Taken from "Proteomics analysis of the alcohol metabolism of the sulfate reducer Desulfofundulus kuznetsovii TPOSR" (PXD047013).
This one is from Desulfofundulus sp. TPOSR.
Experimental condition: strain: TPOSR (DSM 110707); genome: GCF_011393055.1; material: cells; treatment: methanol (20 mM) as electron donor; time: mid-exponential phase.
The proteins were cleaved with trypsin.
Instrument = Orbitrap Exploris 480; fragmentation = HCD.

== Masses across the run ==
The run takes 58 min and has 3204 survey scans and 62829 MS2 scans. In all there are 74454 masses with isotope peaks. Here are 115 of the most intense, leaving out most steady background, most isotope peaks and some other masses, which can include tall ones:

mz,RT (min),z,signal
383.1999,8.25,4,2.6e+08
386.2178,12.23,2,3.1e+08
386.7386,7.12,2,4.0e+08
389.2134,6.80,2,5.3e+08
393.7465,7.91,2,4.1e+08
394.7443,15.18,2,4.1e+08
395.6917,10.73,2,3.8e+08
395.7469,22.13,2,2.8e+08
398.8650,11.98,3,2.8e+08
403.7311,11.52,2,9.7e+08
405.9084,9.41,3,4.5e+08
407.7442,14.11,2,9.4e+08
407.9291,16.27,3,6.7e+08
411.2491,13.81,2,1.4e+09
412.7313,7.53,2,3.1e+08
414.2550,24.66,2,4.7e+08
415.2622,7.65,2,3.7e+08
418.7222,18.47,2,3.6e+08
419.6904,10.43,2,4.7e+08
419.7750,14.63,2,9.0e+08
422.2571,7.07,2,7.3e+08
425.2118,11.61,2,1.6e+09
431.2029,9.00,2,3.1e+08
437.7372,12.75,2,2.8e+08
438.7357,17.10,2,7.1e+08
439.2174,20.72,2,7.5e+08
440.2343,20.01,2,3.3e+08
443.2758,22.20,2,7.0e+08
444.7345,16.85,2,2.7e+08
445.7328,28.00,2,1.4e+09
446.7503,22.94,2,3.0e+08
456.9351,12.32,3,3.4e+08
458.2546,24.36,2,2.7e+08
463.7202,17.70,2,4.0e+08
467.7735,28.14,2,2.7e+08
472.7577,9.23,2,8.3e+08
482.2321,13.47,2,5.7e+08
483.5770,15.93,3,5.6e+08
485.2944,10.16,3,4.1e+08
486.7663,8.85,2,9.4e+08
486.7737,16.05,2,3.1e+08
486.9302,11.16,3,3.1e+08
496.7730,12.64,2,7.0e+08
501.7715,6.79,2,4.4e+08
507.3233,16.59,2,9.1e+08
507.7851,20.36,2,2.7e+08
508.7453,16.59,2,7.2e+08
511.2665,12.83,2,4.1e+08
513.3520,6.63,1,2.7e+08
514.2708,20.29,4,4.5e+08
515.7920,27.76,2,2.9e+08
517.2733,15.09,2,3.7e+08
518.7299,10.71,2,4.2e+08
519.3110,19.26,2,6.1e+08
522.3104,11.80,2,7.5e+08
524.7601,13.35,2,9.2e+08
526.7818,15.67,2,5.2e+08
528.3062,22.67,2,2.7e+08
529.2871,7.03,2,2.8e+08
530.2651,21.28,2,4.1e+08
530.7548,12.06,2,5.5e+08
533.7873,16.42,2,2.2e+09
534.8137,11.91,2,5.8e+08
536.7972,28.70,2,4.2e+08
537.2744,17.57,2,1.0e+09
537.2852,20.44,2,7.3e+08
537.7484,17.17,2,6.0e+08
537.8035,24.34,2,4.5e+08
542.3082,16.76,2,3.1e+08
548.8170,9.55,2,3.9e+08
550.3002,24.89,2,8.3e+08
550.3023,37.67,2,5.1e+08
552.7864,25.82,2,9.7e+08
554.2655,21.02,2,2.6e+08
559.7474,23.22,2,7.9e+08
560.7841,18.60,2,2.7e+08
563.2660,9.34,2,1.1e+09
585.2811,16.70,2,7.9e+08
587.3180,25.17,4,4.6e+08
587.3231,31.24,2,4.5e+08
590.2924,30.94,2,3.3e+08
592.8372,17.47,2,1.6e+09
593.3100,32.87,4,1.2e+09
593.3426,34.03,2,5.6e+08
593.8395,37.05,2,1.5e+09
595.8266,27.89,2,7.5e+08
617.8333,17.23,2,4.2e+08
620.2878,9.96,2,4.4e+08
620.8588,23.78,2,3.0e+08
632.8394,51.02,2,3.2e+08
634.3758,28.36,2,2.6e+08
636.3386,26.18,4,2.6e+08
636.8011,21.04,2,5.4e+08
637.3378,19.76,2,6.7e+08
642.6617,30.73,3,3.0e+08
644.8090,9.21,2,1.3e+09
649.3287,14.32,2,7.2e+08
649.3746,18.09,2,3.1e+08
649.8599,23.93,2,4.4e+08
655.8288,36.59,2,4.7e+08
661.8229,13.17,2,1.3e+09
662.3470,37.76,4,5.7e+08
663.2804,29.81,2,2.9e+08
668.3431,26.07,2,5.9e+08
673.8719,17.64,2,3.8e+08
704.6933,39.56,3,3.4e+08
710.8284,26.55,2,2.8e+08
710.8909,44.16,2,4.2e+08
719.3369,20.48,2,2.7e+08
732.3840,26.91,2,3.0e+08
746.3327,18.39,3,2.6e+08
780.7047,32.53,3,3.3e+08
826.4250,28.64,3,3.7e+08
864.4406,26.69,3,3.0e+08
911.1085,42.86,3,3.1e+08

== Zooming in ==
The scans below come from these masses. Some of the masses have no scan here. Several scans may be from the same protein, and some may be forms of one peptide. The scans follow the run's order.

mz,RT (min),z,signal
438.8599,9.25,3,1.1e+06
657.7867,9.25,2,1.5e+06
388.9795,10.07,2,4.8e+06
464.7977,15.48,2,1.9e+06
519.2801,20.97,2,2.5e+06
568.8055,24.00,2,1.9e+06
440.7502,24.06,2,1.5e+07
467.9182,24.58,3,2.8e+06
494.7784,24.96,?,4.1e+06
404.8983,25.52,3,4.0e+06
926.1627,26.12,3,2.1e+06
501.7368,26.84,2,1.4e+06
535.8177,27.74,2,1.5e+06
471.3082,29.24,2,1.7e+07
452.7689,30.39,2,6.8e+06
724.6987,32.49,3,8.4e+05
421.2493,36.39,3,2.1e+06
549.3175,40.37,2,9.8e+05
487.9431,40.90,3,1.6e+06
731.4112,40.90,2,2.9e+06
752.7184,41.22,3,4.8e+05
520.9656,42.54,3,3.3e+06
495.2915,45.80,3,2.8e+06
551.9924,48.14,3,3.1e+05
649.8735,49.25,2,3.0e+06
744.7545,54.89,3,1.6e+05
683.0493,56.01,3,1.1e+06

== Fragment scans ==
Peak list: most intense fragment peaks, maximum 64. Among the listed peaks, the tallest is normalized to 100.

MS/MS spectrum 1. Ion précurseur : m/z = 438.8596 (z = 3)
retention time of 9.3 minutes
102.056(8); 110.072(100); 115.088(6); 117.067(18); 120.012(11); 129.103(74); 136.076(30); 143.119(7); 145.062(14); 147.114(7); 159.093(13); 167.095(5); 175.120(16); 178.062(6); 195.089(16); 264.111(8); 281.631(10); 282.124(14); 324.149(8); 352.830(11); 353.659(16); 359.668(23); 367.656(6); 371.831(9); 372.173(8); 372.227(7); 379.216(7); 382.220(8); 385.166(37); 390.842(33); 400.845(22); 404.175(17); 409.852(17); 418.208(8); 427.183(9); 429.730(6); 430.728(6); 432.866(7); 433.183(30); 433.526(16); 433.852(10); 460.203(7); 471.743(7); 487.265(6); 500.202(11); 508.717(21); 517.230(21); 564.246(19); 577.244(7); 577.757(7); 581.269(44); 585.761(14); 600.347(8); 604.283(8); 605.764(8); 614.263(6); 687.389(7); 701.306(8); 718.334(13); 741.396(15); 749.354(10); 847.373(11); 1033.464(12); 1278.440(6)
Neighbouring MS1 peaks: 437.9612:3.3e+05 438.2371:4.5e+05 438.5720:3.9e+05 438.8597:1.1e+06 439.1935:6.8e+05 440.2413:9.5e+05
Marked peaks:
| m/z | ion |
|---|---|
| 110.072 | imm. H |
| 581.269 | y4 |
| 390.842 | y8+++ |
| 433.183 | parent-NH3+++ |
| 136.076 | imm. Y |
| 359.668 | y5++ |
| 517.230 | y7++ |
| 508.717 | y7-NH3++ |
| 564.246 | y4-NH3 |
| 117.067 | a2 |
| 409.852 | y9+++ |
| 195.089 | internal GH |
| 282.124 | b3 |
| 145.062 | b2 |
| 585.761 | y8++ |
| 718.334 | y5 |
| 159.093 | imm. W |
| 1033.464 | y7 |
| 847.373 | y6 |
| 264.111 | b3-H2O |
| 418.208 | y3 |
| 102.056 | imm. E |
| 605.764 | y9-NH3++ |
| 701.306 | y5-NH3 |
| 324.149 | internal HW |
| 577.244 | y8-NH3++ |
| 614.263 | y9++ |
| 367.656 | b6++ |
| 167.095 | internal GH-CO |
What it could be:
1. SGHWEHYREN [firm, 99%]
Protein: Threonine--tRNA ligase (thrS, A0A1M6F7E6, Desulfofundulus thermosubterraneus)

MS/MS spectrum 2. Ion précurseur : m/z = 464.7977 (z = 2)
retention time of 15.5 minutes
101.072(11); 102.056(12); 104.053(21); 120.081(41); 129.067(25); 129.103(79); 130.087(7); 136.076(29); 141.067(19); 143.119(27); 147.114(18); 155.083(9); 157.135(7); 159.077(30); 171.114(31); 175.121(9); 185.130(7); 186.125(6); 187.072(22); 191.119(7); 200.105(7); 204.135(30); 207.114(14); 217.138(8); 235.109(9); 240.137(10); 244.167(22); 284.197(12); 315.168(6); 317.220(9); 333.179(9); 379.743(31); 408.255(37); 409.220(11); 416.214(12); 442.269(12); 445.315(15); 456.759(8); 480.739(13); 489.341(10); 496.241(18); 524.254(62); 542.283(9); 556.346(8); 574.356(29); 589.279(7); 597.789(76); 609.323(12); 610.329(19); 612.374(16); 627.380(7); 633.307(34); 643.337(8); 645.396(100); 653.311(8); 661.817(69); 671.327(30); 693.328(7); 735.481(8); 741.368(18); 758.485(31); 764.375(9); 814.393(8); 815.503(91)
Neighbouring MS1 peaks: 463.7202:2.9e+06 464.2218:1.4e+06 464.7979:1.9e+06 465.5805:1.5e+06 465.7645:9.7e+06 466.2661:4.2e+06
Marked peaks:
| m/z | ion |
|---|---|
| 645.396 | y6 |
| 815.503 | y8 |
| 129.103 | y1-H2O |
| 408.255 | y8++ |
| 171.114 | b2 |
| 379.743 | y7++ |
| 758.485 | y7 |
| 204.135 | y2 |
| 574.356 | y5 |
| 143.119 | a2 |
| 147.114 | y1 |
| 612.374 | b6 |
| 445.315 | y4 |
| 102.056 | imm. E |
| 442.269 | internal LAEK |
| 284.197 | b3 |
| 317.220 | y3 |
| 556.346 | y5-H2O |
| 130.087 | y1-NH3 |
| 627.380 | y6-H2O |
| 186.125 | y2-H2O |
What it could be:
1. LGLAEKLGK [firm, 99%]
Protein: D-3-phosphoglycerate dehydrogenase (SAMN02745219_03140, A0A1M6LFM6, Desulfofundulus thermosubterraneus)

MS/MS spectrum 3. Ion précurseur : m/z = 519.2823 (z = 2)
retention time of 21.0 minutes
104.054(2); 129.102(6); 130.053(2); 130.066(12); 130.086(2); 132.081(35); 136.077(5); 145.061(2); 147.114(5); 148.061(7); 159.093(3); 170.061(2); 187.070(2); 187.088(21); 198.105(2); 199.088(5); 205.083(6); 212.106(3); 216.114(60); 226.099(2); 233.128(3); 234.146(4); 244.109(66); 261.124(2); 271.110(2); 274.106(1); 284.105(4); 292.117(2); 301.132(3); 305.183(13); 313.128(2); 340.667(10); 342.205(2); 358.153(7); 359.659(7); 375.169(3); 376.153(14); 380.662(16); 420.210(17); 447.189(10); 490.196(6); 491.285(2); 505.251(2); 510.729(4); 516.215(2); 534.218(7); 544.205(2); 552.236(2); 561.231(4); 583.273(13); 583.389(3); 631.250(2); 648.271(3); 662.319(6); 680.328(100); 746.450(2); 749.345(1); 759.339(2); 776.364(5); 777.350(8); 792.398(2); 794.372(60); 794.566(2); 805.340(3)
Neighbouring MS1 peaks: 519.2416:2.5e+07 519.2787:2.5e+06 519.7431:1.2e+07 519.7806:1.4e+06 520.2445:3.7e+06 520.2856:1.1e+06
Marked peaks: no ion series assigned
What it could be: unknown

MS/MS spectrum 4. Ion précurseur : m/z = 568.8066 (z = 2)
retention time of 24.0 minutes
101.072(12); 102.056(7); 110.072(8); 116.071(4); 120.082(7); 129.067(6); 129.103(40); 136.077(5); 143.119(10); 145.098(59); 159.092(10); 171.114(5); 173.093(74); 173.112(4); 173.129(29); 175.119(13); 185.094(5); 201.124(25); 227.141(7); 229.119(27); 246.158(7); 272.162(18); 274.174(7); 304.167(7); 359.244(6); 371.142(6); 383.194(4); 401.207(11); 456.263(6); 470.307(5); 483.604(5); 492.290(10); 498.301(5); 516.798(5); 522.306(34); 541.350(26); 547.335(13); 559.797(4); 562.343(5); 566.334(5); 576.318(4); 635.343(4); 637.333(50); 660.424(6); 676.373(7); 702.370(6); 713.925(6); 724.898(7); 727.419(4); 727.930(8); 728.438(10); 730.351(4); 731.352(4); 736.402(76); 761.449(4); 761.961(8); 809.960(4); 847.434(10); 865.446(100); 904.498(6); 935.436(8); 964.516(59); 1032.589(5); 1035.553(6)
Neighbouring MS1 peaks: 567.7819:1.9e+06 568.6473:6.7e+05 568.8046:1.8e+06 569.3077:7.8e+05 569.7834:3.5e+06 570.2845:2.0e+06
Marked peaks:
| m/z | ion |
|---|---|
| 865.446 | y7 |
| 736.402 | y6 |
| 173.093 | b2 |
| 145.098 | a2 |
| 964.516 | y8 |
| 637.333 | y5 |
| 522.306 | y4 |
| 229.119 | internal VE |
| 201.124 | internal VE-CO |
| 272.162 | b3 |
| 175.119 | y1 |
| 401.207 | b4 |
| 847.434 | y7-H2O |
| 143.119 | internal AV-CO |
| 246.158 | y2 |
| 102.056 | imm. E |
| 359.244 | y3 |
| 1035.553 | y9 |
| 171.114 | internal AV |
| 136.077 | imm. Y |
| 559.797 | parent-H2O++ |
| 383.194 | b4-H2O |
What it could be:
1. TAVEVDYLAR [firm, 99%]
Protein: Aminodeoxyfutalosine synthase (mqnE, A0A1M6J679, Desulfofundulus thermosubterraneus)

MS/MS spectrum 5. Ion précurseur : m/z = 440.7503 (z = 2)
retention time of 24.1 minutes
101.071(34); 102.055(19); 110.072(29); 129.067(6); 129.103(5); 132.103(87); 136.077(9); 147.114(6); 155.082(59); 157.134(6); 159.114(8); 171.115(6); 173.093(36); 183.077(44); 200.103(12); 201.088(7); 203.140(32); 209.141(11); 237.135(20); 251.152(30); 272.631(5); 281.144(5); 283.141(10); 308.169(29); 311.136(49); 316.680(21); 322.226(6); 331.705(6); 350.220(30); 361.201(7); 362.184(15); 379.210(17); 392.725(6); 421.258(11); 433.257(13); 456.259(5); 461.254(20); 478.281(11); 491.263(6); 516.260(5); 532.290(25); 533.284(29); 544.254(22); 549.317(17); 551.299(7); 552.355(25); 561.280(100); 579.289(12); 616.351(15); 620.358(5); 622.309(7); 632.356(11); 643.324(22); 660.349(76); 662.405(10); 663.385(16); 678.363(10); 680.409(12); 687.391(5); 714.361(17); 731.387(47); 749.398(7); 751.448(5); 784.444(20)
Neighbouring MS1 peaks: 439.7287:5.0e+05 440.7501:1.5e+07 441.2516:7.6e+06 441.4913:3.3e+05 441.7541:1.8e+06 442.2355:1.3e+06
Marked peaks:
| m/z | ion |
|---|---|
| 561.280 | b5-H2O |
| 132.103 | y1 |
| 660.349 | b6-H2O |
| 311.136 | b3-H2O |
| 731.387 | b7-H2O |
| 183.077 | b2-H2O |
| 173.093 | a2 |
| 101.071 | imm. Q |
| 203.140 | y2 |
| 350.220 | internal LHV |
| 251.152 | internal LH |
| 110.072 | imm. H |
| 552.355 | y5 |
| 237.135 | internal HV |
| 102.055 | a1 |
| 379.210 | internal QLH |
| 663.385 | y6-NH3 |
| 579.289 | b5 |
| 680.409 | y6 |
| 200.103 | internal AQ |
| 478.281 | internal QLHV |
| 209.141 | internal HV-CO |
| 421.258 | y4-H2O |
| 678.363 | b6 |
| 749.398 | b7 |
| 201.088 | b2 |
| 551.299 | a5 |
| 171.115 | internal VA |
| 751.448 | y7 |
| 281.144 | b5-H2O++ |
What it could be:
1. EAQLHVAL [firm, 99%]
Protein: D-3-phosphoglycerate dehydrogenase (SAMN02745219_03140, A0A1M6LFM6, Desulfofundulus thermosubterraneus)

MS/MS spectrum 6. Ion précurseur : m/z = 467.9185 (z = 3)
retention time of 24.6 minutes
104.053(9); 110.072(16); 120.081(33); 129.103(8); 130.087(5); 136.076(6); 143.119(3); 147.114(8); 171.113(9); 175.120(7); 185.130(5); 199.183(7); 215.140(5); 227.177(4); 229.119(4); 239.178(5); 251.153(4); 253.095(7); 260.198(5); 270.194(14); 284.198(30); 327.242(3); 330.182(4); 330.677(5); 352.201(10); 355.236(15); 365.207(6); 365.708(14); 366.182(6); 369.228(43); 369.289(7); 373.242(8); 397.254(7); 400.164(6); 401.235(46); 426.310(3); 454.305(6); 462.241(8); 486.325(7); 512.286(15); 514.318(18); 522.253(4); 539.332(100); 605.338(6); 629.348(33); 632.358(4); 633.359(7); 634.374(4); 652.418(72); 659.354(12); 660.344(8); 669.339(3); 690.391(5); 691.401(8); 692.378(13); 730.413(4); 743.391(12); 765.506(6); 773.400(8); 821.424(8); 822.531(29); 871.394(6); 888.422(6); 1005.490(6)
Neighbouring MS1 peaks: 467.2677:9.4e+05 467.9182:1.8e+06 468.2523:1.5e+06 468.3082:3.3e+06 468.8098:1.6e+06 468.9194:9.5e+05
Marked peaks:
| m/z | ion |
|---|---|
| 401.235 | b3 |
| 629.348 | b5 |
| 120.081 | imm. F |
| 514.318 | b4 |
| 110.072 | imm. H |
| 512.286 | y4 |
| 270.194 | b2 |
| 743.391 | b6 |
| 659.354 | y5 |
| 104.053 | imm. M |
| 373.242 | a3 |
| 147.114 | y1 |
| 462.241 | parent-NH3+++ |
| 773.400 | y6 |
| 129.103 | y1-H2O |
| 397.254 | y3 |
| 486.325 | a4 |
| 871.394 | y7-NH3 |
| 888.422 | y7 |
| 1005.490 | b8 |
| 366.182 | internal DHI |
| 400.164 | internal FDH |
| 130.087 | y1-NH3 |
| 260.198 | y2 |
| 330.182 | y5++ |
What it could be:
1. RLMLDNFDHIK [firm, 99%]
Protein: Aminodeoxyfutalosine synthase (mqnE, A0A1M6J679, Desulfofundulus thermosubterraneus)

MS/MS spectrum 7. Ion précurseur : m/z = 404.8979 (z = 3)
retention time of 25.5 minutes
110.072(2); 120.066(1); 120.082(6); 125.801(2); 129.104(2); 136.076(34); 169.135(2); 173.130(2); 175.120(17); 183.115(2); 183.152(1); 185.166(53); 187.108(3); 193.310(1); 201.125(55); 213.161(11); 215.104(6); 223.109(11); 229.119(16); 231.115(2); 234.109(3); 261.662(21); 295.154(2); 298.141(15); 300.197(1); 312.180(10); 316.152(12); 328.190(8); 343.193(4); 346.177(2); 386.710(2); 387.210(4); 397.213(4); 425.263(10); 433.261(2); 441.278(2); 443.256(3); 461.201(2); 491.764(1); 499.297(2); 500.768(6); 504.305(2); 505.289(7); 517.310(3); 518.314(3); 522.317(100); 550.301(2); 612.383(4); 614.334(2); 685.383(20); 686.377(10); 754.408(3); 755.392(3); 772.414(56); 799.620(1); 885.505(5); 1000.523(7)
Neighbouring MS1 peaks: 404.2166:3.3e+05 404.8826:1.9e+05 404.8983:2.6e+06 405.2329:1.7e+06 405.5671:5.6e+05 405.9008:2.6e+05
Marked peaks:
| m/z | ion |
|---|---|
| 522.317 | y4 |
| 772.414 | y6 |
| 201.125 | internal LS |
| 185.166 | a2 |
| 136.076 | imm. Y |
| 261.662 | y4++ |
| 685.383 | y5 |
| 175.120 | y1 |
| 229.119 | internal DL |
| 298.141 | internal DLS-H2O |
| 316.152 | internal DLS |
| 213.161 | b2 |
| 425.263 | y3 |
| 312.180 | y2 |
| 328.190 | b3 |
| 1000.523 | y8 |
| 505.289 | y4-NH3 |
| 500.768 | y8++ |
| 215.104 | internal VD |
| 885.505 | y7 |
| 343.193 | y5++ |
| 755.392 | y6-NH3 |
| 754.408 | y6-H2O |
| 443.256 | y7++ |
| 187.108 | internal VD-CO |
| 295.154 | y2-NH3 |
| 386.710 | y6++ |
| 550.301 | y9++ |
| 183.115 | internal LS-H2O |
| 173.130 | internal LS-CO |
| 110.072 | imm. H |
| 441.278 | b4 |
| 504.305 | y4-H2O |
| 491.764 | y8-H2O++ |
| 300.197 | a3 |
What it could be:
1. LVDLSYPLHR [firm, 99%]
Protein: Threonine--tRNA ligase (thrS, A0A1M6F7E6, Desulfofundulus thermosubterraneus)

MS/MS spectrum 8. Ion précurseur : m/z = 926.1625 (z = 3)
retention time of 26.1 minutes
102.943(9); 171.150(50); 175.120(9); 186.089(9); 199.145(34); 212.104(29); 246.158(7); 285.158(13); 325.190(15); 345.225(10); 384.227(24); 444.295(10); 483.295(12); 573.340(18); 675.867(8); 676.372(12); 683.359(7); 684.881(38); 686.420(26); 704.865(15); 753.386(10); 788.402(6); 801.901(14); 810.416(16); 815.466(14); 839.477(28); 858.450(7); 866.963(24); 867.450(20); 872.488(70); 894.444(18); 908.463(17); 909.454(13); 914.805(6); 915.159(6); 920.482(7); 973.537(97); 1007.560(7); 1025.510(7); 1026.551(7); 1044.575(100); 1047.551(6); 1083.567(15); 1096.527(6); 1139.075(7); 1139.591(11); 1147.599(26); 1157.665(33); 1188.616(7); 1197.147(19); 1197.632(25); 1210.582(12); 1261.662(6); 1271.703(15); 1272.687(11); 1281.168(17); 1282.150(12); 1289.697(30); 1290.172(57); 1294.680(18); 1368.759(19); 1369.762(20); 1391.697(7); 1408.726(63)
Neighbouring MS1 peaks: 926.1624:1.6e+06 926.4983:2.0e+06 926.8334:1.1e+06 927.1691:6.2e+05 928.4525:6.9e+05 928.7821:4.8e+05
Marked peaks:
| m/z | ion |
|---|---|
| 1044.575 | y10 |
| 973.537 | y9 |
| 872.488 | y8 |
| 1408.726 | b14 |
| 171.150 | a2 |
| 684.881 | y13++ |
| 199.145 | b2 |
| 1157.665 | y11 |
| 212.104 | internal NP |
| 839.477 | b8 |
| 1147.599 | y22++ |
| 686.420 | y6 |
| 866.963 | b17++ |
| 384.227 | b4 |
| 1369.762 | y13 13C |
| 1368.759 | y13 |
| 1294.680 | b13 |
| 573.340 | y5 |
| 1281.168 | y25-NH3++ |
| 810.416 | b16++ |
| 704.865 | b14++ |
| 1271.703 | y12 |
| 325.190 | internal PNL |
| 801.901 | b16-NH3++ |
| 815.466 | y7 |
| 285.158 | internal VGQ |
| 676.372 | y13-NH3++ |
| 483.295 | b5 |
| 444.295 | y4 |
| 345.225 | y3 |
| 753.386 | b15++ |
| 186.089 | internal GQ |
| 175.120 | y1 |
| 1007.560 | b10 |
| 1391.697 | b14-NH3 |
| 246.158 | y2 |
| 858.450 | b17-NH3++ |
| 1188.616 | y23-NH3++ |
| 920.482 | parent-NH3+++ |
| 1139.075 | y22-NH3++ |
| 1047.551 | y20++ |
What it could be:
1. VVGQVEARPAGTENPNLATGEIEVVAR [firm, 99%]
Protein: Aspartate--tRNA(Asp/Asn) ligase (aspS, A0A1M6IE55, Desulfofundulus thermosubterraneus)

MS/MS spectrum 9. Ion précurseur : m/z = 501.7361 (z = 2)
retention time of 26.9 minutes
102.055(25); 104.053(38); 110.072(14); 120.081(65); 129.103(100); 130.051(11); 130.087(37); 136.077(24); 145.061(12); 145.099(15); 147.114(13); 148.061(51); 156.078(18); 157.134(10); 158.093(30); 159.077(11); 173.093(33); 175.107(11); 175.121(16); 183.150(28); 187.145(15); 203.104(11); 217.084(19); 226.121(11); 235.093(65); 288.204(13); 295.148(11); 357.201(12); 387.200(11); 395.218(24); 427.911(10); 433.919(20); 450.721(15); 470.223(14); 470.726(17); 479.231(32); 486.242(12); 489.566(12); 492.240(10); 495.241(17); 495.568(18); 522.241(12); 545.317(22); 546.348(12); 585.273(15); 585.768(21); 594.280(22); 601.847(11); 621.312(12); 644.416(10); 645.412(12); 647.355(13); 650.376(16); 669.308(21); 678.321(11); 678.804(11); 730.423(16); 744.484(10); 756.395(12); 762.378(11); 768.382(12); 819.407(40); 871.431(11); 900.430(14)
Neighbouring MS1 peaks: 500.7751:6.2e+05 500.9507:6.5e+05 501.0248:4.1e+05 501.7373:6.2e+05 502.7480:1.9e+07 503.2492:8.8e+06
Marked peaks:
| m/z | ion |
|---|---|
| 120.081 | imm. F |
| 235.093 | y2 |
| 148.061 | y1 |
| 104.053 | imm. M |
| 102.055 | imm. E |
| 669.308 | b5 |
| 217.084 | y2-H2O |
| 768.382 | b6 |
| 522.241 | b4 |
| 756.395 | y6 |
| 871.431 | y7 |
| 130.051 | y1-H2O |
What it could be:
1. MDKFFVSE [firm, 99%]
Protein: Aminodeoxyfutalosine synthase (mqnE, A0A1M6J679, Desulfofundulus thermosubterraneus)

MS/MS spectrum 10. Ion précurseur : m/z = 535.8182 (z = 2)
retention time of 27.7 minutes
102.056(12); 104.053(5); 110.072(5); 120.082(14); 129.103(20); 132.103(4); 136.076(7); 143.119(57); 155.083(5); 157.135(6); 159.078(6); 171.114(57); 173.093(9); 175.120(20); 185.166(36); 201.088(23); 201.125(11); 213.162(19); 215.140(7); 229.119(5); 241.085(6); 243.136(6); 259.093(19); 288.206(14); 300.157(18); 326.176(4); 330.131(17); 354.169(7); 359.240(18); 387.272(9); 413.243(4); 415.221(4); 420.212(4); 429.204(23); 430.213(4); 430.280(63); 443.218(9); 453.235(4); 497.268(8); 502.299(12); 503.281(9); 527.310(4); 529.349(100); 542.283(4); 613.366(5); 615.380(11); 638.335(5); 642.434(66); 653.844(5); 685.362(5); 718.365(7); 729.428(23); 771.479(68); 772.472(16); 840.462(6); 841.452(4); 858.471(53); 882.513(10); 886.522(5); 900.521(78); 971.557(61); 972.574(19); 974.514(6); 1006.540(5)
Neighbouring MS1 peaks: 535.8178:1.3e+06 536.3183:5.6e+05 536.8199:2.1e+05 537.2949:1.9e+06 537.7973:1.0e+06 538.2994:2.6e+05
Marked peaks:
| m/z | ion |
|---|---|
| 529.349 | y5 |
| 900.521 | y8 |
| 771.479 | y7 |
| 642.434 | y6 |
| 430.280 | y4 |
| 971.557 | y9 |
| 171.114 | b2 |
| 143.119 | a2 |
| 185.166 | internal IV-CO |
| 201.088 | internal AE |
| 429.204 | b4 |
| 175.120 | y1 |
| 259.093 | internal EE |
| 213.162 | internal IV |
| 300.157 | b3 |
| 359.240 | y3 |
| 330.131 | internal AEE |
| 288.206 | y2 |
| 102.056 | imm. E |
| 882.513 | y8-H2O |
| 173.093 | internal AE-CO |
| 443.218 | internal AEEI |
| 215.140 | internal EI-CO |
| 243.136 | internal EI |
| 241.085 | internal EE-H2O |
| 542.283 | b5 |
| 413.243 | internal EIVA |
What it could be:
1. VAEEIVAALR [firm, 99%]
Protein: D-3-phosphoglycerate dehydrogenase (SAMN02745219_03140, A0A1M6LFM6, Desulfofundulus thermosubterraneus)

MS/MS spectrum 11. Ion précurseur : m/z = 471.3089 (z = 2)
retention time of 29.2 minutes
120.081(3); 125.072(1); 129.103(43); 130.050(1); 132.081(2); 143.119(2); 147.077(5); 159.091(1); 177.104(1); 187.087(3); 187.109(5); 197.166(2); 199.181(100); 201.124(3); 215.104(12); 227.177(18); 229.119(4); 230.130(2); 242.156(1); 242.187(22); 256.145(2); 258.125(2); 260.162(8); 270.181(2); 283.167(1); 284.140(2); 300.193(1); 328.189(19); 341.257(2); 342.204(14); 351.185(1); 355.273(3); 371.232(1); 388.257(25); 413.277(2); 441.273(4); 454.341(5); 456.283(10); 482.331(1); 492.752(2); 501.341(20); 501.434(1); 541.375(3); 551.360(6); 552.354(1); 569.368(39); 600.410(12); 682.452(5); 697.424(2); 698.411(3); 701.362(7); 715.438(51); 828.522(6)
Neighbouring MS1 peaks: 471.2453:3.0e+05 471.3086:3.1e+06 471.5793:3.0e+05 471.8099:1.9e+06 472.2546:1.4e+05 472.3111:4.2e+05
Marked peaks:
| m/z | ion |
|---|---|
| 199.181 | a2 |
| 715.438 | y6 |
| 388.257 | y3 |
| 242.187 | internal IK |
| 501.341 | y4 |
| 328.189 | internal IDV |
| 227.177 | b2 |
| 342.204 | b3 |
| 600.410 | y5 |
| 215.104 | internal DV |
| 456.283 | internal DVIK |
| 260.162 | y2 |
| 828.522 | y7 |
| 187.109 | internal DV-CO |
| 682.452 | b6 |
| 147.077 | y1 |
| 454.341 | internal VIKI |
| 441.273 | b4 |
| 229.119 | internal ID |
| 201.124 | internal ID-CO |
| 355.273 | internal IKI |
| 698.411 | y6-NH3 |
| 413.277 | a4 |
| 697.424 | y6-H2O |
| 341.257 | internal VIK |
| 130.050 | y1-NH3 |
| 371.232 | y3-NH3 |
What it could be:
1. LIDVIKIQ [firm, 99%]
Protein: Acetolactate synthase small subunit (SAMN02745219_02641, A0A1M6JL77, Desulfofundulus thermosubterraneus)

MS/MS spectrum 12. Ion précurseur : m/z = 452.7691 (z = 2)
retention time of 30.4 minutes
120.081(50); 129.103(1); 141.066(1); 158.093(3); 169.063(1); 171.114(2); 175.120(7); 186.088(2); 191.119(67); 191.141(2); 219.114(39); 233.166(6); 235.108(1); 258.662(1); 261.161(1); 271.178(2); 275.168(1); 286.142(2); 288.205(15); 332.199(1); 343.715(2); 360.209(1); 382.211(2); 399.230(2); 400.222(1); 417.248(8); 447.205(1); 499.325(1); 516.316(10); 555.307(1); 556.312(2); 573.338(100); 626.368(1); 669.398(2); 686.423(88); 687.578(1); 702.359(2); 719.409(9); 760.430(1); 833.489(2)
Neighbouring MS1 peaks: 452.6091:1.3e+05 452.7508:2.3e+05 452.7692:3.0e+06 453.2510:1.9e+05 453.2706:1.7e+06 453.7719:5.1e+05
Marked peaks:
| m/z | ion |
|---|---|
| 573.338 | y5 |
| 686.423 | y6 |
| 191.119 | a2 |
| 120.081 | imm. F |
| 219.114 | b2 |
| 288.205 | y2 |
| 516.316 | y4 |
| 417.248 | y3 |
| 175.120 | y1 |
| 233.166 | internal FL-CO |
| 158.093 | y1-NH3 |
| 343.715 | y6++ |
| 833.489 | y7 |
| 271.178 | y2-NH3 |
| 669.398 | y6-NH3 |
| 286.142 | internal GVE |
| 171.114 | internal LG |
| 556.312 | y5-NH3 |
| 400.222 | y3-NH3 |
| 261.161 | internal FL |
| 332.199 | b3 |
| 258.662 | y4++ |
What it could be:
1. AFLGVELR [fair, 70%]
2. AFIGVELR [speculative, 30%]
Leucine and isoleucine cannot be told apart here.
Protein: D-3-phosphoglycerate dehydrogenase (SAMN02745219_03140, A0A1M6LFM6, Desulfofundulus thermosubterraneus)

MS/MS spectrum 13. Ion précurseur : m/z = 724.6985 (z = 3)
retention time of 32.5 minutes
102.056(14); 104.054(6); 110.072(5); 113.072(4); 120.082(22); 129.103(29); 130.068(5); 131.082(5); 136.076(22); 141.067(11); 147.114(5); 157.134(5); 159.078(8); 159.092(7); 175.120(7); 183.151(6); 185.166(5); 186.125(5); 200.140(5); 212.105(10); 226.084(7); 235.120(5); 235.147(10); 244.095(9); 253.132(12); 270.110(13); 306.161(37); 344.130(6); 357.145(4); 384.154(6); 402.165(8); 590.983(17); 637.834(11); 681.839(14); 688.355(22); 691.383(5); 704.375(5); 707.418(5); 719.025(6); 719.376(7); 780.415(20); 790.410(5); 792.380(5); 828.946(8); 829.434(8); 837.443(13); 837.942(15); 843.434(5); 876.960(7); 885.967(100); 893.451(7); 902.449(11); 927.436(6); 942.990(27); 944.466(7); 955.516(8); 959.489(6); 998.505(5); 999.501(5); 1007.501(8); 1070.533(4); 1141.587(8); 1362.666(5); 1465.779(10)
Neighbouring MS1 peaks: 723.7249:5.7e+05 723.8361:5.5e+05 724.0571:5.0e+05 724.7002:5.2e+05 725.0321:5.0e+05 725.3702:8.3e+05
Marked peaks:
| m/z | ion |
|---|---|
| 885.967 | y16++ |
| 306.161 | y2 |
| 942.990 | y17++ |
| 688.355 | y12++ |
| 780.415 | y14++ |
| 837.942 | y15++ 13C |
| 102.056 | imm. E |
| 837.443 | y15++ |
| 270.110 | b3-H2O |
| 141.067 | b2-H2O |
| 637.834 | y11++ |
| 212.105 | internal NP |
| 244.095 | internal EN |
| 159.078 | b2 |
| 829.434 | y7-NH3 |
| 402.165 | b4 |
| 175.120 | y1 |
| 226.084 | internal EN-H2O |
| 876.960 | y16-H2O++ |
| 104.054 | imm. M |
| 719.025 | parent-NH3+++ |
| 384.154 | b4-H2O |
| 131.082 | a2 |
| 998.505 | y18-H2O++ |
What it could be:
1. GTENPNLATGEIEVVARDMR [good, 90%]
Protein: Aspartate--tRNA(Asp/Asn) ligase (aspS, A0A1M6IE55, Desulfofundulus thermosubterraneus)

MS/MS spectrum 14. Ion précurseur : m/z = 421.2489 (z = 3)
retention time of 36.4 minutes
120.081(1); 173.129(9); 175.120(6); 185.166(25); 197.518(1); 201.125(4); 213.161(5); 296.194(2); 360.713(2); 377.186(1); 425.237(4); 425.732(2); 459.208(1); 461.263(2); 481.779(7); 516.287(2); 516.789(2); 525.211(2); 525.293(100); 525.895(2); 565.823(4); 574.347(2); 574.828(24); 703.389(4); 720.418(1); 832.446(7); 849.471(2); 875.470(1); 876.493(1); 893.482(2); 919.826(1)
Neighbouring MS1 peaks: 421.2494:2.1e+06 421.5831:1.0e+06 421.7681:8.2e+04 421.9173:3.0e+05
Marked peaks:
| m/z | ion |
|---|---|
| 525.293 | y8++ |
| 185.166 | a2 |
| 574.828 | y9++ |
| 173.129 | internal SL-CO |
| 832.446 | y6-NH3 |
| 481.779 | y7++ |
| 175.120 | y1 |
| 213.161 | b2 |
| 201.125 | internal SL |
| 425.237 | y6++ |
| 565.823 | y9-H2O++ |
| 703.389 | y5-NH3 |
| 461.263 | y3-NH3 |
| 296.194 | y4++ |
| 360.713 | y5++ |
| 574.347 | y4-NH3 |
| 516.789 | y8-H2O++ 13C |
| 516.287 | y8-H2O++ |
| 849.471 | y6 |
| 120.081 | imm. F |
| 720.418 | y5 |
| 459.208 | internal SLEE |
What it could be:
1. LVSLEELFRR [firm, 99%]
Protein: D-3-phosphoglycerate dehydrogenase (SAMN02745219_03140, A0A1M6LFM6, Desulfofundulus thermosubterraneus)

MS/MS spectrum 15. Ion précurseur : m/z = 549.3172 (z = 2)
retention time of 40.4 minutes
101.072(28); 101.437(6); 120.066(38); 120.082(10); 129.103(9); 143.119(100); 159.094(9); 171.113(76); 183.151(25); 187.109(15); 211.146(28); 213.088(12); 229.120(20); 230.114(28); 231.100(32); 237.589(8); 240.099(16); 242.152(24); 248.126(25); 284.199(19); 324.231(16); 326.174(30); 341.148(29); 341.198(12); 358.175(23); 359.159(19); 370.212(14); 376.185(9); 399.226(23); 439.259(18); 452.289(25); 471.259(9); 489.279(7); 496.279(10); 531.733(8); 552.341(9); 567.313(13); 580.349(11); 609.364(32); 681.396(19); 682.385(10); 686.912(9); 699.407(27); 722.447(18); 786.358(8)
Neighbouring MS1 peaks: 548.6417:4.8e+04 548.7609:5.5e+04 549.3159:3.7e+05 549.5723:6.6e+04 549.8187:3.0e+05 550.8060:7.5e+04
Marked peaks:
| m/z | ion |
|---|---|
| 143.119 | a2 |
| 171.113 | b2 |
| 120.066 | y1 |
| 231.100 | y2-NH3 |
| 609.364 | b6 |
| 326.174 | internal LDP |
| 211.146 | internal PI |
| 230.114 | y2-H2O |
| 101.072 | imm. Q |
| 699.407 | y6 |
| 248.126 | y2 |
| 183.151 | internal PI-CO |
| 452.289 | internal PILQ |
| 242.152 | internal LQ |
| 399.226 | b4 |
| 358.175 | y3-H2O |
| 229.120 | internal LD |
| 284.199 | b3 |
| 681.396 | y6-H2O |
| 359.159 | y3-NH3 |
| 439.259 | internal LLDP |
| 722.447 | b7 |
| 324.231 | internal PIL |
| 370.212 | internal LQQ |
| 213.088 | internal DP |
| 580.349 | internal PILQQ |
| 496.279 | b5 |
| 682.385 | y6-NH3 |
| 471.259 | y4-H2O |
| 376.185 | y3 |
What it could be:
1. GLLDPILQQT [firm, 99%]
Protein: D-3-phosphoglycerate dehydrogenase (SAMN02745219_03140, A0A1M6LFM6, Desulfofundulus thermosubterraneus)

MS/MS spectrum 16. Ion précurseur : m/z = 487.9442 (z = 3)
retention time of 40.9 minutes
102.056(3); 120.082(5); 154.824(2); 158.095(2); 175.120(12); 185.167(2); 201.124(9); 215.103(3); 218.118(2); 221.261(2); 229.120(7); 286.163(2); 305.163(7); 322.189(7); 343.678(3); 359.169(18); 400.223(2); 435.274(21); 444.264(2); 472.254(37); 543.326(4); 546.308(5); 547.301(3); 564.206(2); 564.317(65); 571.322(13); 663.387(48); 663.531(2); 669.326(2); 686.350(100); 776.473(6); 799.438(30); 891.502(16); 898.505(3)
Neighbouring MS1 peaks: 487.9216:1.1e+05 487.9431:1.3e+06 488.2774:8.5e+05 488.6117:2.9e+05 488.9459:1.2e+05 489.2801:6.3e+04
Marked peaks:
| m/z | ion |
|---|---|
| 686.350 | b6 |
| 564.317 | y4 |
| 663.387 | y5 |
| 472.254 | b4 |
| 799.438 | b7 |
| 435.274 | y3 |
| 359.169 | b3 |
| 891.502 | y7 |
| 571.322 | b5 |
| 175.120 | y1 |
| 201.124 | internal DI-CO |
| 305.163 | y2-NH3 |
| 322.189 | y2 |
| 229.120 | internal DI |
| 776.473 | y6 |
| 120.082 | imm. F |
| 546.308 | y4-H2O |
| 543.326 | y9-H2O++ |
| 102.056 | imm. E |
| 343.678 | b6++ |
| 898.505 | b8 |
| 215.103 | internal VD |
| 158.095 | y1-NH3 |
| 286.163 | b5++ |
| 669.326 | b6-NH3 |
| 400.223 | b7++ |
What it could be:
1. RSDIVDIVEIFR [firm, 99%]
Protein: Acetolactate synthase small subunit (SAMN02745219_02641, A0A1M6JL77, Desulfofundulus thermosubterraneus)

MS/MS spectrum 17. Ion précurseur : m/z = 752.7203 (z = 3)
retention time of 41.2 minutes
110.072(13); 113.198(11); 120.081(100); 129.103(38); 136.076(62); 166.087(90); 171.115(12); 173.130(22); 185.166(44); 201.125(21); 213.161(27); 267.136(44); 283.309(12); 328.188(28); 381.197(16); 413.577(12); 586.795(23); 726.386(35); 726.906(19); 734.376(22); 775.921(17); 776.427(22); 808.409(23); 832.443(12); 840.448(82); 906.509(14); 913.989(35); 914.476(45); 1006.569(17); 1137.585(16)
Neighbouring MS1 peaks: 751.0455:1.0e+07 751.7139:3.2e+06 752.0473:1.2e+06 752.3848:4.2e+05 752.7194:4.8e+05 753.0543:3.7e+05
Marked peaks:
| m/z | ion |
|---|---|
| 120.081 | imm. F |
| 166.087 | y1 |
| 840.448 | b15++ |
| 136.076 | imm. Y |
| 267.136 | y2 |
| 185.166 | a2 |
| 726.386 | b13++ |
| 913.989 | b16++ |
| 328.188 | b3 |
| 213.161 | b2 |
| 776.427 | b14++ 13C |
| 173.130 | internal LS-CO |
| 201.125 | internal LS |
| 775.921 | b14++ |
| 110.072 | imm. H |
| 171.115 | internal AV |
What it could be:
1. LVDLSYPLHRDAAVEFYTF [good, 90%]
Protein: Threonine--tRNA ligase (thrS, A0A1M6F7E6, Desulfofundulus thermosubterraneus)

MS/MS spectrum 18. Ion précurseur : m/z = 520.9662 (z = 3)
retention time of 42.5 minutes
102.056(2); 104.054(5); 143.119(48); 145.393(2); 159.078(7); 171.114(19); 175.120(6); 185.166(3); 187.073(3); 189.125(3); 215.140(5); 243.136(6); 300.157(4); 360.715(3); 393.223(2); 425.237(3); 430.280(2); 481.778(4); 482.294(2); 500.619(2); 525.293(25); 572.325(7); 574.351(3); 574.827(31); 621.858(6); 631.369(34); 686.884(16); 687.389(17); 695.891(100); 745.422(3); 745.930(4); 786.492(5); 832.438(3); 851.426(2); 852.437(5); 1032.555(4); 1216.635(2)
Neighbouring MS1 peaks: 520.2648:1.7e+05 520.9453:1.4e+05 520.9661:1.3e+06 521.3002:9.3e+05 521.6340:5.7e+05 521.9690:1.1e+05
Against scan 14, the neutral mass is about 299.15 Da heavier. Recurring here: scan 14's y1, y5++, y6++, y7++, y8++ and y9++.
Marked peaks:
| m/z | ion |
|---|---|
| 695.891 | y11++ |
| 143.119 | a2 |
| 631.369 | y10++ |
| 574.827 | y9++ |
| 525.293 | y8++ |
| 171.114 | b2 |
| 687.389 | y11-H2O++ 13C |
| 686.884 | y11-H2O++ |
| 243.136 | internal EL |
| 175.120 | y1 |
| 215.140 | internal EL-CO |
| 300.157 | b3 |
| 481.778 | y7++ |
| 1032.555 | y8-NH3 |
| 745.930 | y12++ 13C |
| 425.237 | y6++ |
| 832.438 | y6-NH3 |
| 745.422 | y12++ |
| 574.351 | y4-NH3 |
| 360.715 | y5++ |
| 102.056 | imm. E |
What it could be:
1. AVELVSLEELFRR [firm, 99%]
Protein: D-3-phosphoglycerate dehydrogenase (SAMN02745219_03140, A0A1M6LFM6, Desulfofundulus thermosubterraneus)

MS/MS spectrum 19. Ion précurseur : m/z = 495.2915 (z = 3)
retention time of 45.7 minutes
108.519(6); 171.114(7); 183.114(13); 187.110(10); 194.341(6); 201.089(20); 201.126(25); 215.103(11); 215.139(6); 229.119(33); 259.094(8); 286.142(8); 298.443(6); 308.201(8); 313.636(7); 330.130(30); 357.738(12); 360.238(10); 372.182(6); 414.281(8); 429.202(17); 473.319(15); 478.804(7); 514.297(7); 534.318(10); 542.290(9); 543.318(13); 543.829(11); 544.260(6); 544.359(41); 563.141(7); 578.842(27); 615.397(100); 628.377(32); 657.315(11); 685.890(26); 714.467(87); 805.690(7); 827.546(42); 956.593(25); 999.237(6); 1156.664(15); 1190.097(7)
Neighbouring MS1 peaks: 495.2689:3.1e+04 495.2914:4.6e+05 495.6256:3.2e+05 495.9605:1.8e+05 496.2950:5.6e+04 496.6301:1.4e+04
Marked peaks:
| m/z | ion |
|---|---|
| 615.397 | y6 |
| 714.467 | y7 |
| 827.546 | y8 |
| 544.359 | y5 |
| 229.119 | b2 |
| 628.377 | y12++ |
| 330.130 | internal AEE |
| 578.842 | y11++ |
| 685.890 | y13++ |
| 201.126 | a2 |
| 956.593 | y9 |
| 201.089 | internal AE |
| 429.202 | internal VAEE |
| 473.319 | y4 |
| 1156.664 | y11 |
| 543.318 | y10++ |
| 357.738 | y7++ |
| 215.103 | internal DV |
| 657.315 | b6 |
| 360.238 | y3 |
| 187.110 | y2-NH3 |
| 534.318 | y10-H2O++ |
| 259.094 | internal EE |
| 308.201 | y6++ |
| 286.142 | internal DVA |
| 414.281 | y8++ |
| 171.114 | internal VA |
| 478.804 | y9++ |
What it could be:
1. LDVAEEIVAALRGK [firm, 99%]
Protein: D-3-phosphoglycerate dehydrogenase (SAMN02745219_03140, A0A1M6LFM6, Desulfofundulus thermosubterraneus)

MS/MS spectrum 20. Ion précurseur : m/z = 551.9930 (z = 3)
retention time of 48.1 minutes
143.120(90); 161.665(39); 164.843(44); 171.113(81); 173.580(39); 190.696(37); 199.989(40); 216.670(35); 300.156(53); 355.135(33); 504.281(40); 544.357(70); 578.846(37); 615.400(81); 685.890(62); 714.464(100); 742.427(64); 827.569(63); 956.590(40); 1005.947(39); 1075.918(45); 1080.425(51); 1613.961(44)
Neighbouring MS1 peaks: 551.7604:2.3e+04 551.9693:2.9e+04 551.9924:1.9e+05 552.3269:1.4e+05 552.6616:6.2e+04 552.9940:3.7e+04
Compared with scan 19, this peptide measures about 170.10 Da heavier. Shared peaks include that scan's y5, y6, y7, y9, y11++ and y13++.
Marked peaks:
| m/z | ion |
|---|---|
| 714.464 | y7 |
| 143.120 | a2 |
| 615.400 | y6 |
| 171.113 | b2 |
| 544.357 | y5 |
| 742.427 | y14++ |
| 685.890 | y13++ |
| 300.156 | internal ALD |
| 956.590 | y9 |
| 578.846 | y11++ |
What it could be:
1. VALDVAEEIVAALRGK [good, 90%]
Protein: D-3-phosphoglycerate dehydrogenase (SAMN02745219_03140, A0A1M6LFM6, Desulfofundulus thermosubterraneus)

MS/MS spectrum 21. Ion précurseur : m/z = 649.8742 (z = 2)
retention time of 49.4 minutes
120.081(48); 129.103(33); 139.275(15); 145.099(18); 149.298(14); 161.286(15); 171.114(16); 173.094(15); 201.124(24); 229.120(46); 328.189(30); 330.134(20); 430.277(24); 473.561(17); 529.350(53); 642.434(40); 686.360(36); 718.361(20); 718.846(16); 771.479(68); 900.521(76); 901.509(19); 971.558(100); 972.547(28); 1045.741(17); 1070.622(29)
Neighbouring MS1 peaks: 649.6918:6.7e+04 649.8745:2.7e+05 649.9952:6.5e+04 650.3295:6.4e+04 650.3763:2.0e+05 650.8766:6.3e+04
Against scan 19, this peptide measures about 185.12 Da lighter. Recurring here: scan 19's b2. Moved by the same mass: scan 19's y6 to 430.277 (y4 here), y7 to 529.350 (y5 here), y8 to 642.434 (y6 here), y9 to 771.479 (y7 here), y11 to 971.558 (y9 here).
Marked peaks:
| m/z | ion |
|---|---|
| 971.558 | y9 |
| 900.521 | y8 |
| 771.479 | y7 |
| 529.350 | y5 |
| 229.120 | b2 |
| 642.434 | y6 |
| 328.189 | b3 |
| 1070.622 | y10 |
| 430.277 | y4 |
| 201.124 | a2 |
| 330.134 | internal AEE |
| 171.114 | internal VA |
What it could be:
1. LDVAEEIVAALR [firm, 99%]
Protein: D-3-phosphoglycerate dehydrogenase (SAMN02745219_03140, A0A1M6LFM6, Desulfofundulus thermosubterraneus)

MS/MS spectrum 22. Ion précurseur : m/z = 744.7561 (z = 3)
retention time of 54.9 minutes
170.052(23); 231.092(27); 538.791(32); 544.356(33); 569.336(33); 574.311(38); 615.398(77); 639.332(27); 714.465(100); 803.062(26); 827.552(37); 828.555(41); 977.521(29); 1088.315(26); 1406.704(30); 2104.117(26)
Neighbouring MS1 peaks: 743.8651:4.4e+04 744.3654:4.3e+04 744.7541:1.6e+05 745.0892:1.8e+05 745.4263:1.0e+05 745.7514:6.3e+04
Compared with scan 20, this peptide measures about 578.29 Da heavier. Recurring here: that scan's y5, y6 and y7.
Marked peaks:
| m/z | ion |
|---|---|
| 714.465 | y7 |
| 615.398 | y6 |
| 574.311 | b11++ |
| 827.552 | y8 |
| 544.356 | y5 |
| 538.791 | b10++ |
| 977.521 | b9 |
What it could be:
1. EAQLHVALDVAEEIVAALRGK [good, 90%]
Protein: D-3-phosphoglycerate dehydrogenase (SAMN02745219_03140, A0A1M6LFM6, Desulfofundulus thermosubterraneus)

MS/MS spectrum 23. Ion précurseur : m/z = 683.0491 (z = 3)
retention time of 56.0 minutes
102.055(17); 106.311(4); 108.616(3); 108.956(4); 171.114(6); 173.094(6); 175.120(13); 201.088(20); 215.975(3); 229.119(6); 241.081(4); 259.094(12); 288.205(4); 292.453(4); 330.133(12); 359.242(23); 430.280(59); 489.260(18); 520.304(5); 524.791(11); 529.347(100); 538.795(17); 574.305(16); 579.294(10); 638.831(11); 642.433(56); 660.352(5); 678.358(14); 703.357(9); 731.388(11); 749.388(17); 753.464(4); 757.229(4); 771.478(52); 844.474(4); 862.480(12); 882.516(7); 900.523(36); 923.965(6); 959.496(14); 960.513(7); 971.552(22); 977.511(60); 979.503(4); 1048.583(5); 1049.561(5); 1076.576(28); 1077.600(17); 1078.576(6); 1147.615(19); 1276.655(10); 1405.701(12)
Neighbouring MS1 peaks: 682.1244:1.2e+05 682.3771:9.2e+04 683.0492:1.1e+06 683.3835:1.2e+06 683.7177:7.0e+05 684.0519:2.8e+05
Compared with scan 22, the neutral mass is about 185.12 Da lighter. Shared peaks include that scan's b9, b10++ and b11++. Moved by the same mass: scan 22's y5 to 359.242 (y3 here), y6 to 430.280 (y4 here), y7 to 529.347 (y5 here), y8 to 642.433 (y6 here).
Marked peaks:
| m/z | ion |
|---|---|
| 529.347 | y5 |
| 977.511 | b9 |
| 430.280 | y4 |
| 642.433 | y6 |
| 771.478 | y7 |
| 900.523 | y8 |
| 1076.576 | b10 |
| 359.242 | y3 |
| 971.552 | y9 |
| 201.088 | b2 |
| 1147.615 | b11 |
| 489.260 | b9++ |
| 538.795 | b10++ |
| 749.388 | b7 |
| 102.055 | a1 |
| 574.305 | b11++ |
| 678.358 | b6 |
| 959.496 | b9-H2O |
| 175.120 | y1 |
| 1405.701 | b13 |
| 862.480 | b8 |
| 330.133 | internal AEE |
| 259.094 | internal EE |
| 731.388 | b7-H2O |
| 638.831 | b12++ |
| 1276.655 | b12 |
| 579.294 | b5 |
| 703.357 | b13++ |
| 882.516 | y8-H2O |
| 173.094 | a2 |
| 171.114 | internal VA |
| 229.119 | internal LD |
| 660.352 | b6-H2O |
| 1048.583 | a10 |
| 753.464 | y7-H2O |
| 241.081 | internal EE-H2O |
| 288.205 | y2 |
| 844.474 | b8-H2O |
What it could be:
1. EAQLHVALDVAEEIVAALR [firm, 99%]
Protein: D-3-phosphoglycerate dehydrogenase (SAMN02745219_03140, A0A1M6LFM6, Desulfofundulus thermosubterraneus)

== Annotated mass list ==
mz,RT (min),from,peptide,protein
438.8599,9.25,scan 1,SGHWEHYREN,thrS
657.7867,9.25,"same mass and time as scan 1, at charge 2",SGHWEHYREN,thrS
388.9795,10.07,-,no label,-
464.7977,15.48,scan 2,LGLAEKLGK,D-3-phosphoglycerate dehydrogenase (A0A1M6LFM6)
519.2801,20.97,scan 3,no label,-
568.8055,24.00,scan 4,TAVEVDYLAR,mqnE
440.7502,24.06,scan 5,EAQLHVAL,D-3-phosphoglycerate dehydrogenase (A0A1M6LFM6)
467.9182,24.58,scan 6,RLMLDNFDHIK,mqnE
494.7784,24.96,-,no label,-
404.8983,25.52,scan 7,LVDLSYPLHR,thrS
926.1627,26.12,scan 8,VVGQVEARPAGTENPNLATGEIEVVAR,aspS
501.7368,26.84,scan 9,MDKFFVSE,mqnE
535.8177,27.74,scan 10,VAEEIVAALR,D-3-phosphoglycerate dehydrogenase (A0A1M6LFM6)
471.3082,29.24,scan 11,LIDVIKIQ,Acetolactate synthase small subunit (A0A1M6JL77)
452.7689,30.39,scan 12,AFLGVELR (I or L uncertain),D-3-phosphoglycerate dehydrogenase (A0A1M6LFM6)
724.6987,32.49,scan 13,GTENPNLATGEIEVVARDMR,aspS
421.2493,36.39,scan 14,LVSLEELFRR,D-3-phosphoglycerate dehydrogenase (A0A1M6LFM6)
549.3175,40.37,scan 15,GLLDPILQQT,D-3-phosphoglycerate dehydrogenase (A0A1M6LFM6)
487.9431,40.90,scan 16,RSDIVDIVEIFR,Acetolactate synthase small subunit (A0A1M6JL77)
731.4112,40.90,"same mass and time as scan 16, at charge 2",RSDIVDIVEIFR,Acetolactate synthase small subunit (A0A1M6JL77)
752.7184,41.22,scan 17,LVDLSYPLHRDAAVEFYTF,thrS
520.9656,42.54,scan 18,AVELVSLEELFRR,D-3-phosphoglycerate dehydrogenase (A0A1M6LFM6)
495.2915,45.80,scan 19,LDVAEEIVAALRGK,D-3-phosphoglycerate dehydrogenase (A0A1M6LFM6)
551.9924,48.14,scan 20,VALDVAEEIVAALRGK,D-3-phosphoglycerate dehydrogenase (A0A1M6LFM6)
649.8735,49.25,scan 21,LDVAEEIVAALR,D-3-phosphoglycerate dehydrogenase (A0A1M6LFM6)
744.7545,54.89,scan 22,EAQLHVALDVAEEIVAALRGK,D-3-phosphoglycerate dehydrogenase (A0A1M6LFM6)
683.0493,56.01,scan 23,EAQLHVALDVAEEIVAALR,D-3-phosphoglycerate dehydrogenase (A0A1M6LFM6)

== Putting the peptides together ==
- Scans 1, 7 and 17: 3 peptides of Threonine--tRNA ligase (thrS, A0A1M6F7E6, Desulfofundulus thermosubterraneus). These scans cover residues 44-62 and 306-315 of its 636 residues.
- Scans 2, 5, 10, 12, 14, 15, 18, 19, 20, 21, 22 and 23: 12 peptides of D-3-phosphoglycerate dehydrogenase (SAMN02745219_03140, A0A1M6LFM6, Desulfofundulus thermosubterraneus). These scans cover residues 133-140, 183-195, 286-306, 329-337 and 373-382 of its 527 residues.
- Scans 4, 6 and 9: 3 peptides of Aminodeoxyfutalosine synthase (mqnE, A0A1M6J679, Desulfofundulus thermosubterraneus). These scans cover residues 1-8, 146-155 and 284-294 of its 368 residues.
- Scans 8 and 13: 2 peptides of Aspartate--tRNA(Asp/Asn) ligase (aspS, A0A1M6IE55, Desulfofundulus thermosubterraneus). These scans cover residues 80-109 of its 599 residues.
- Scans 11 and 16: 2 peptides of Acetolactate synthase small subunit (SAMN02745219_02641, A0A1M6JL77, Desulfofundulus thermosubterraneus). These scans cover residues 67-74 and 98-109 of its 167 residues.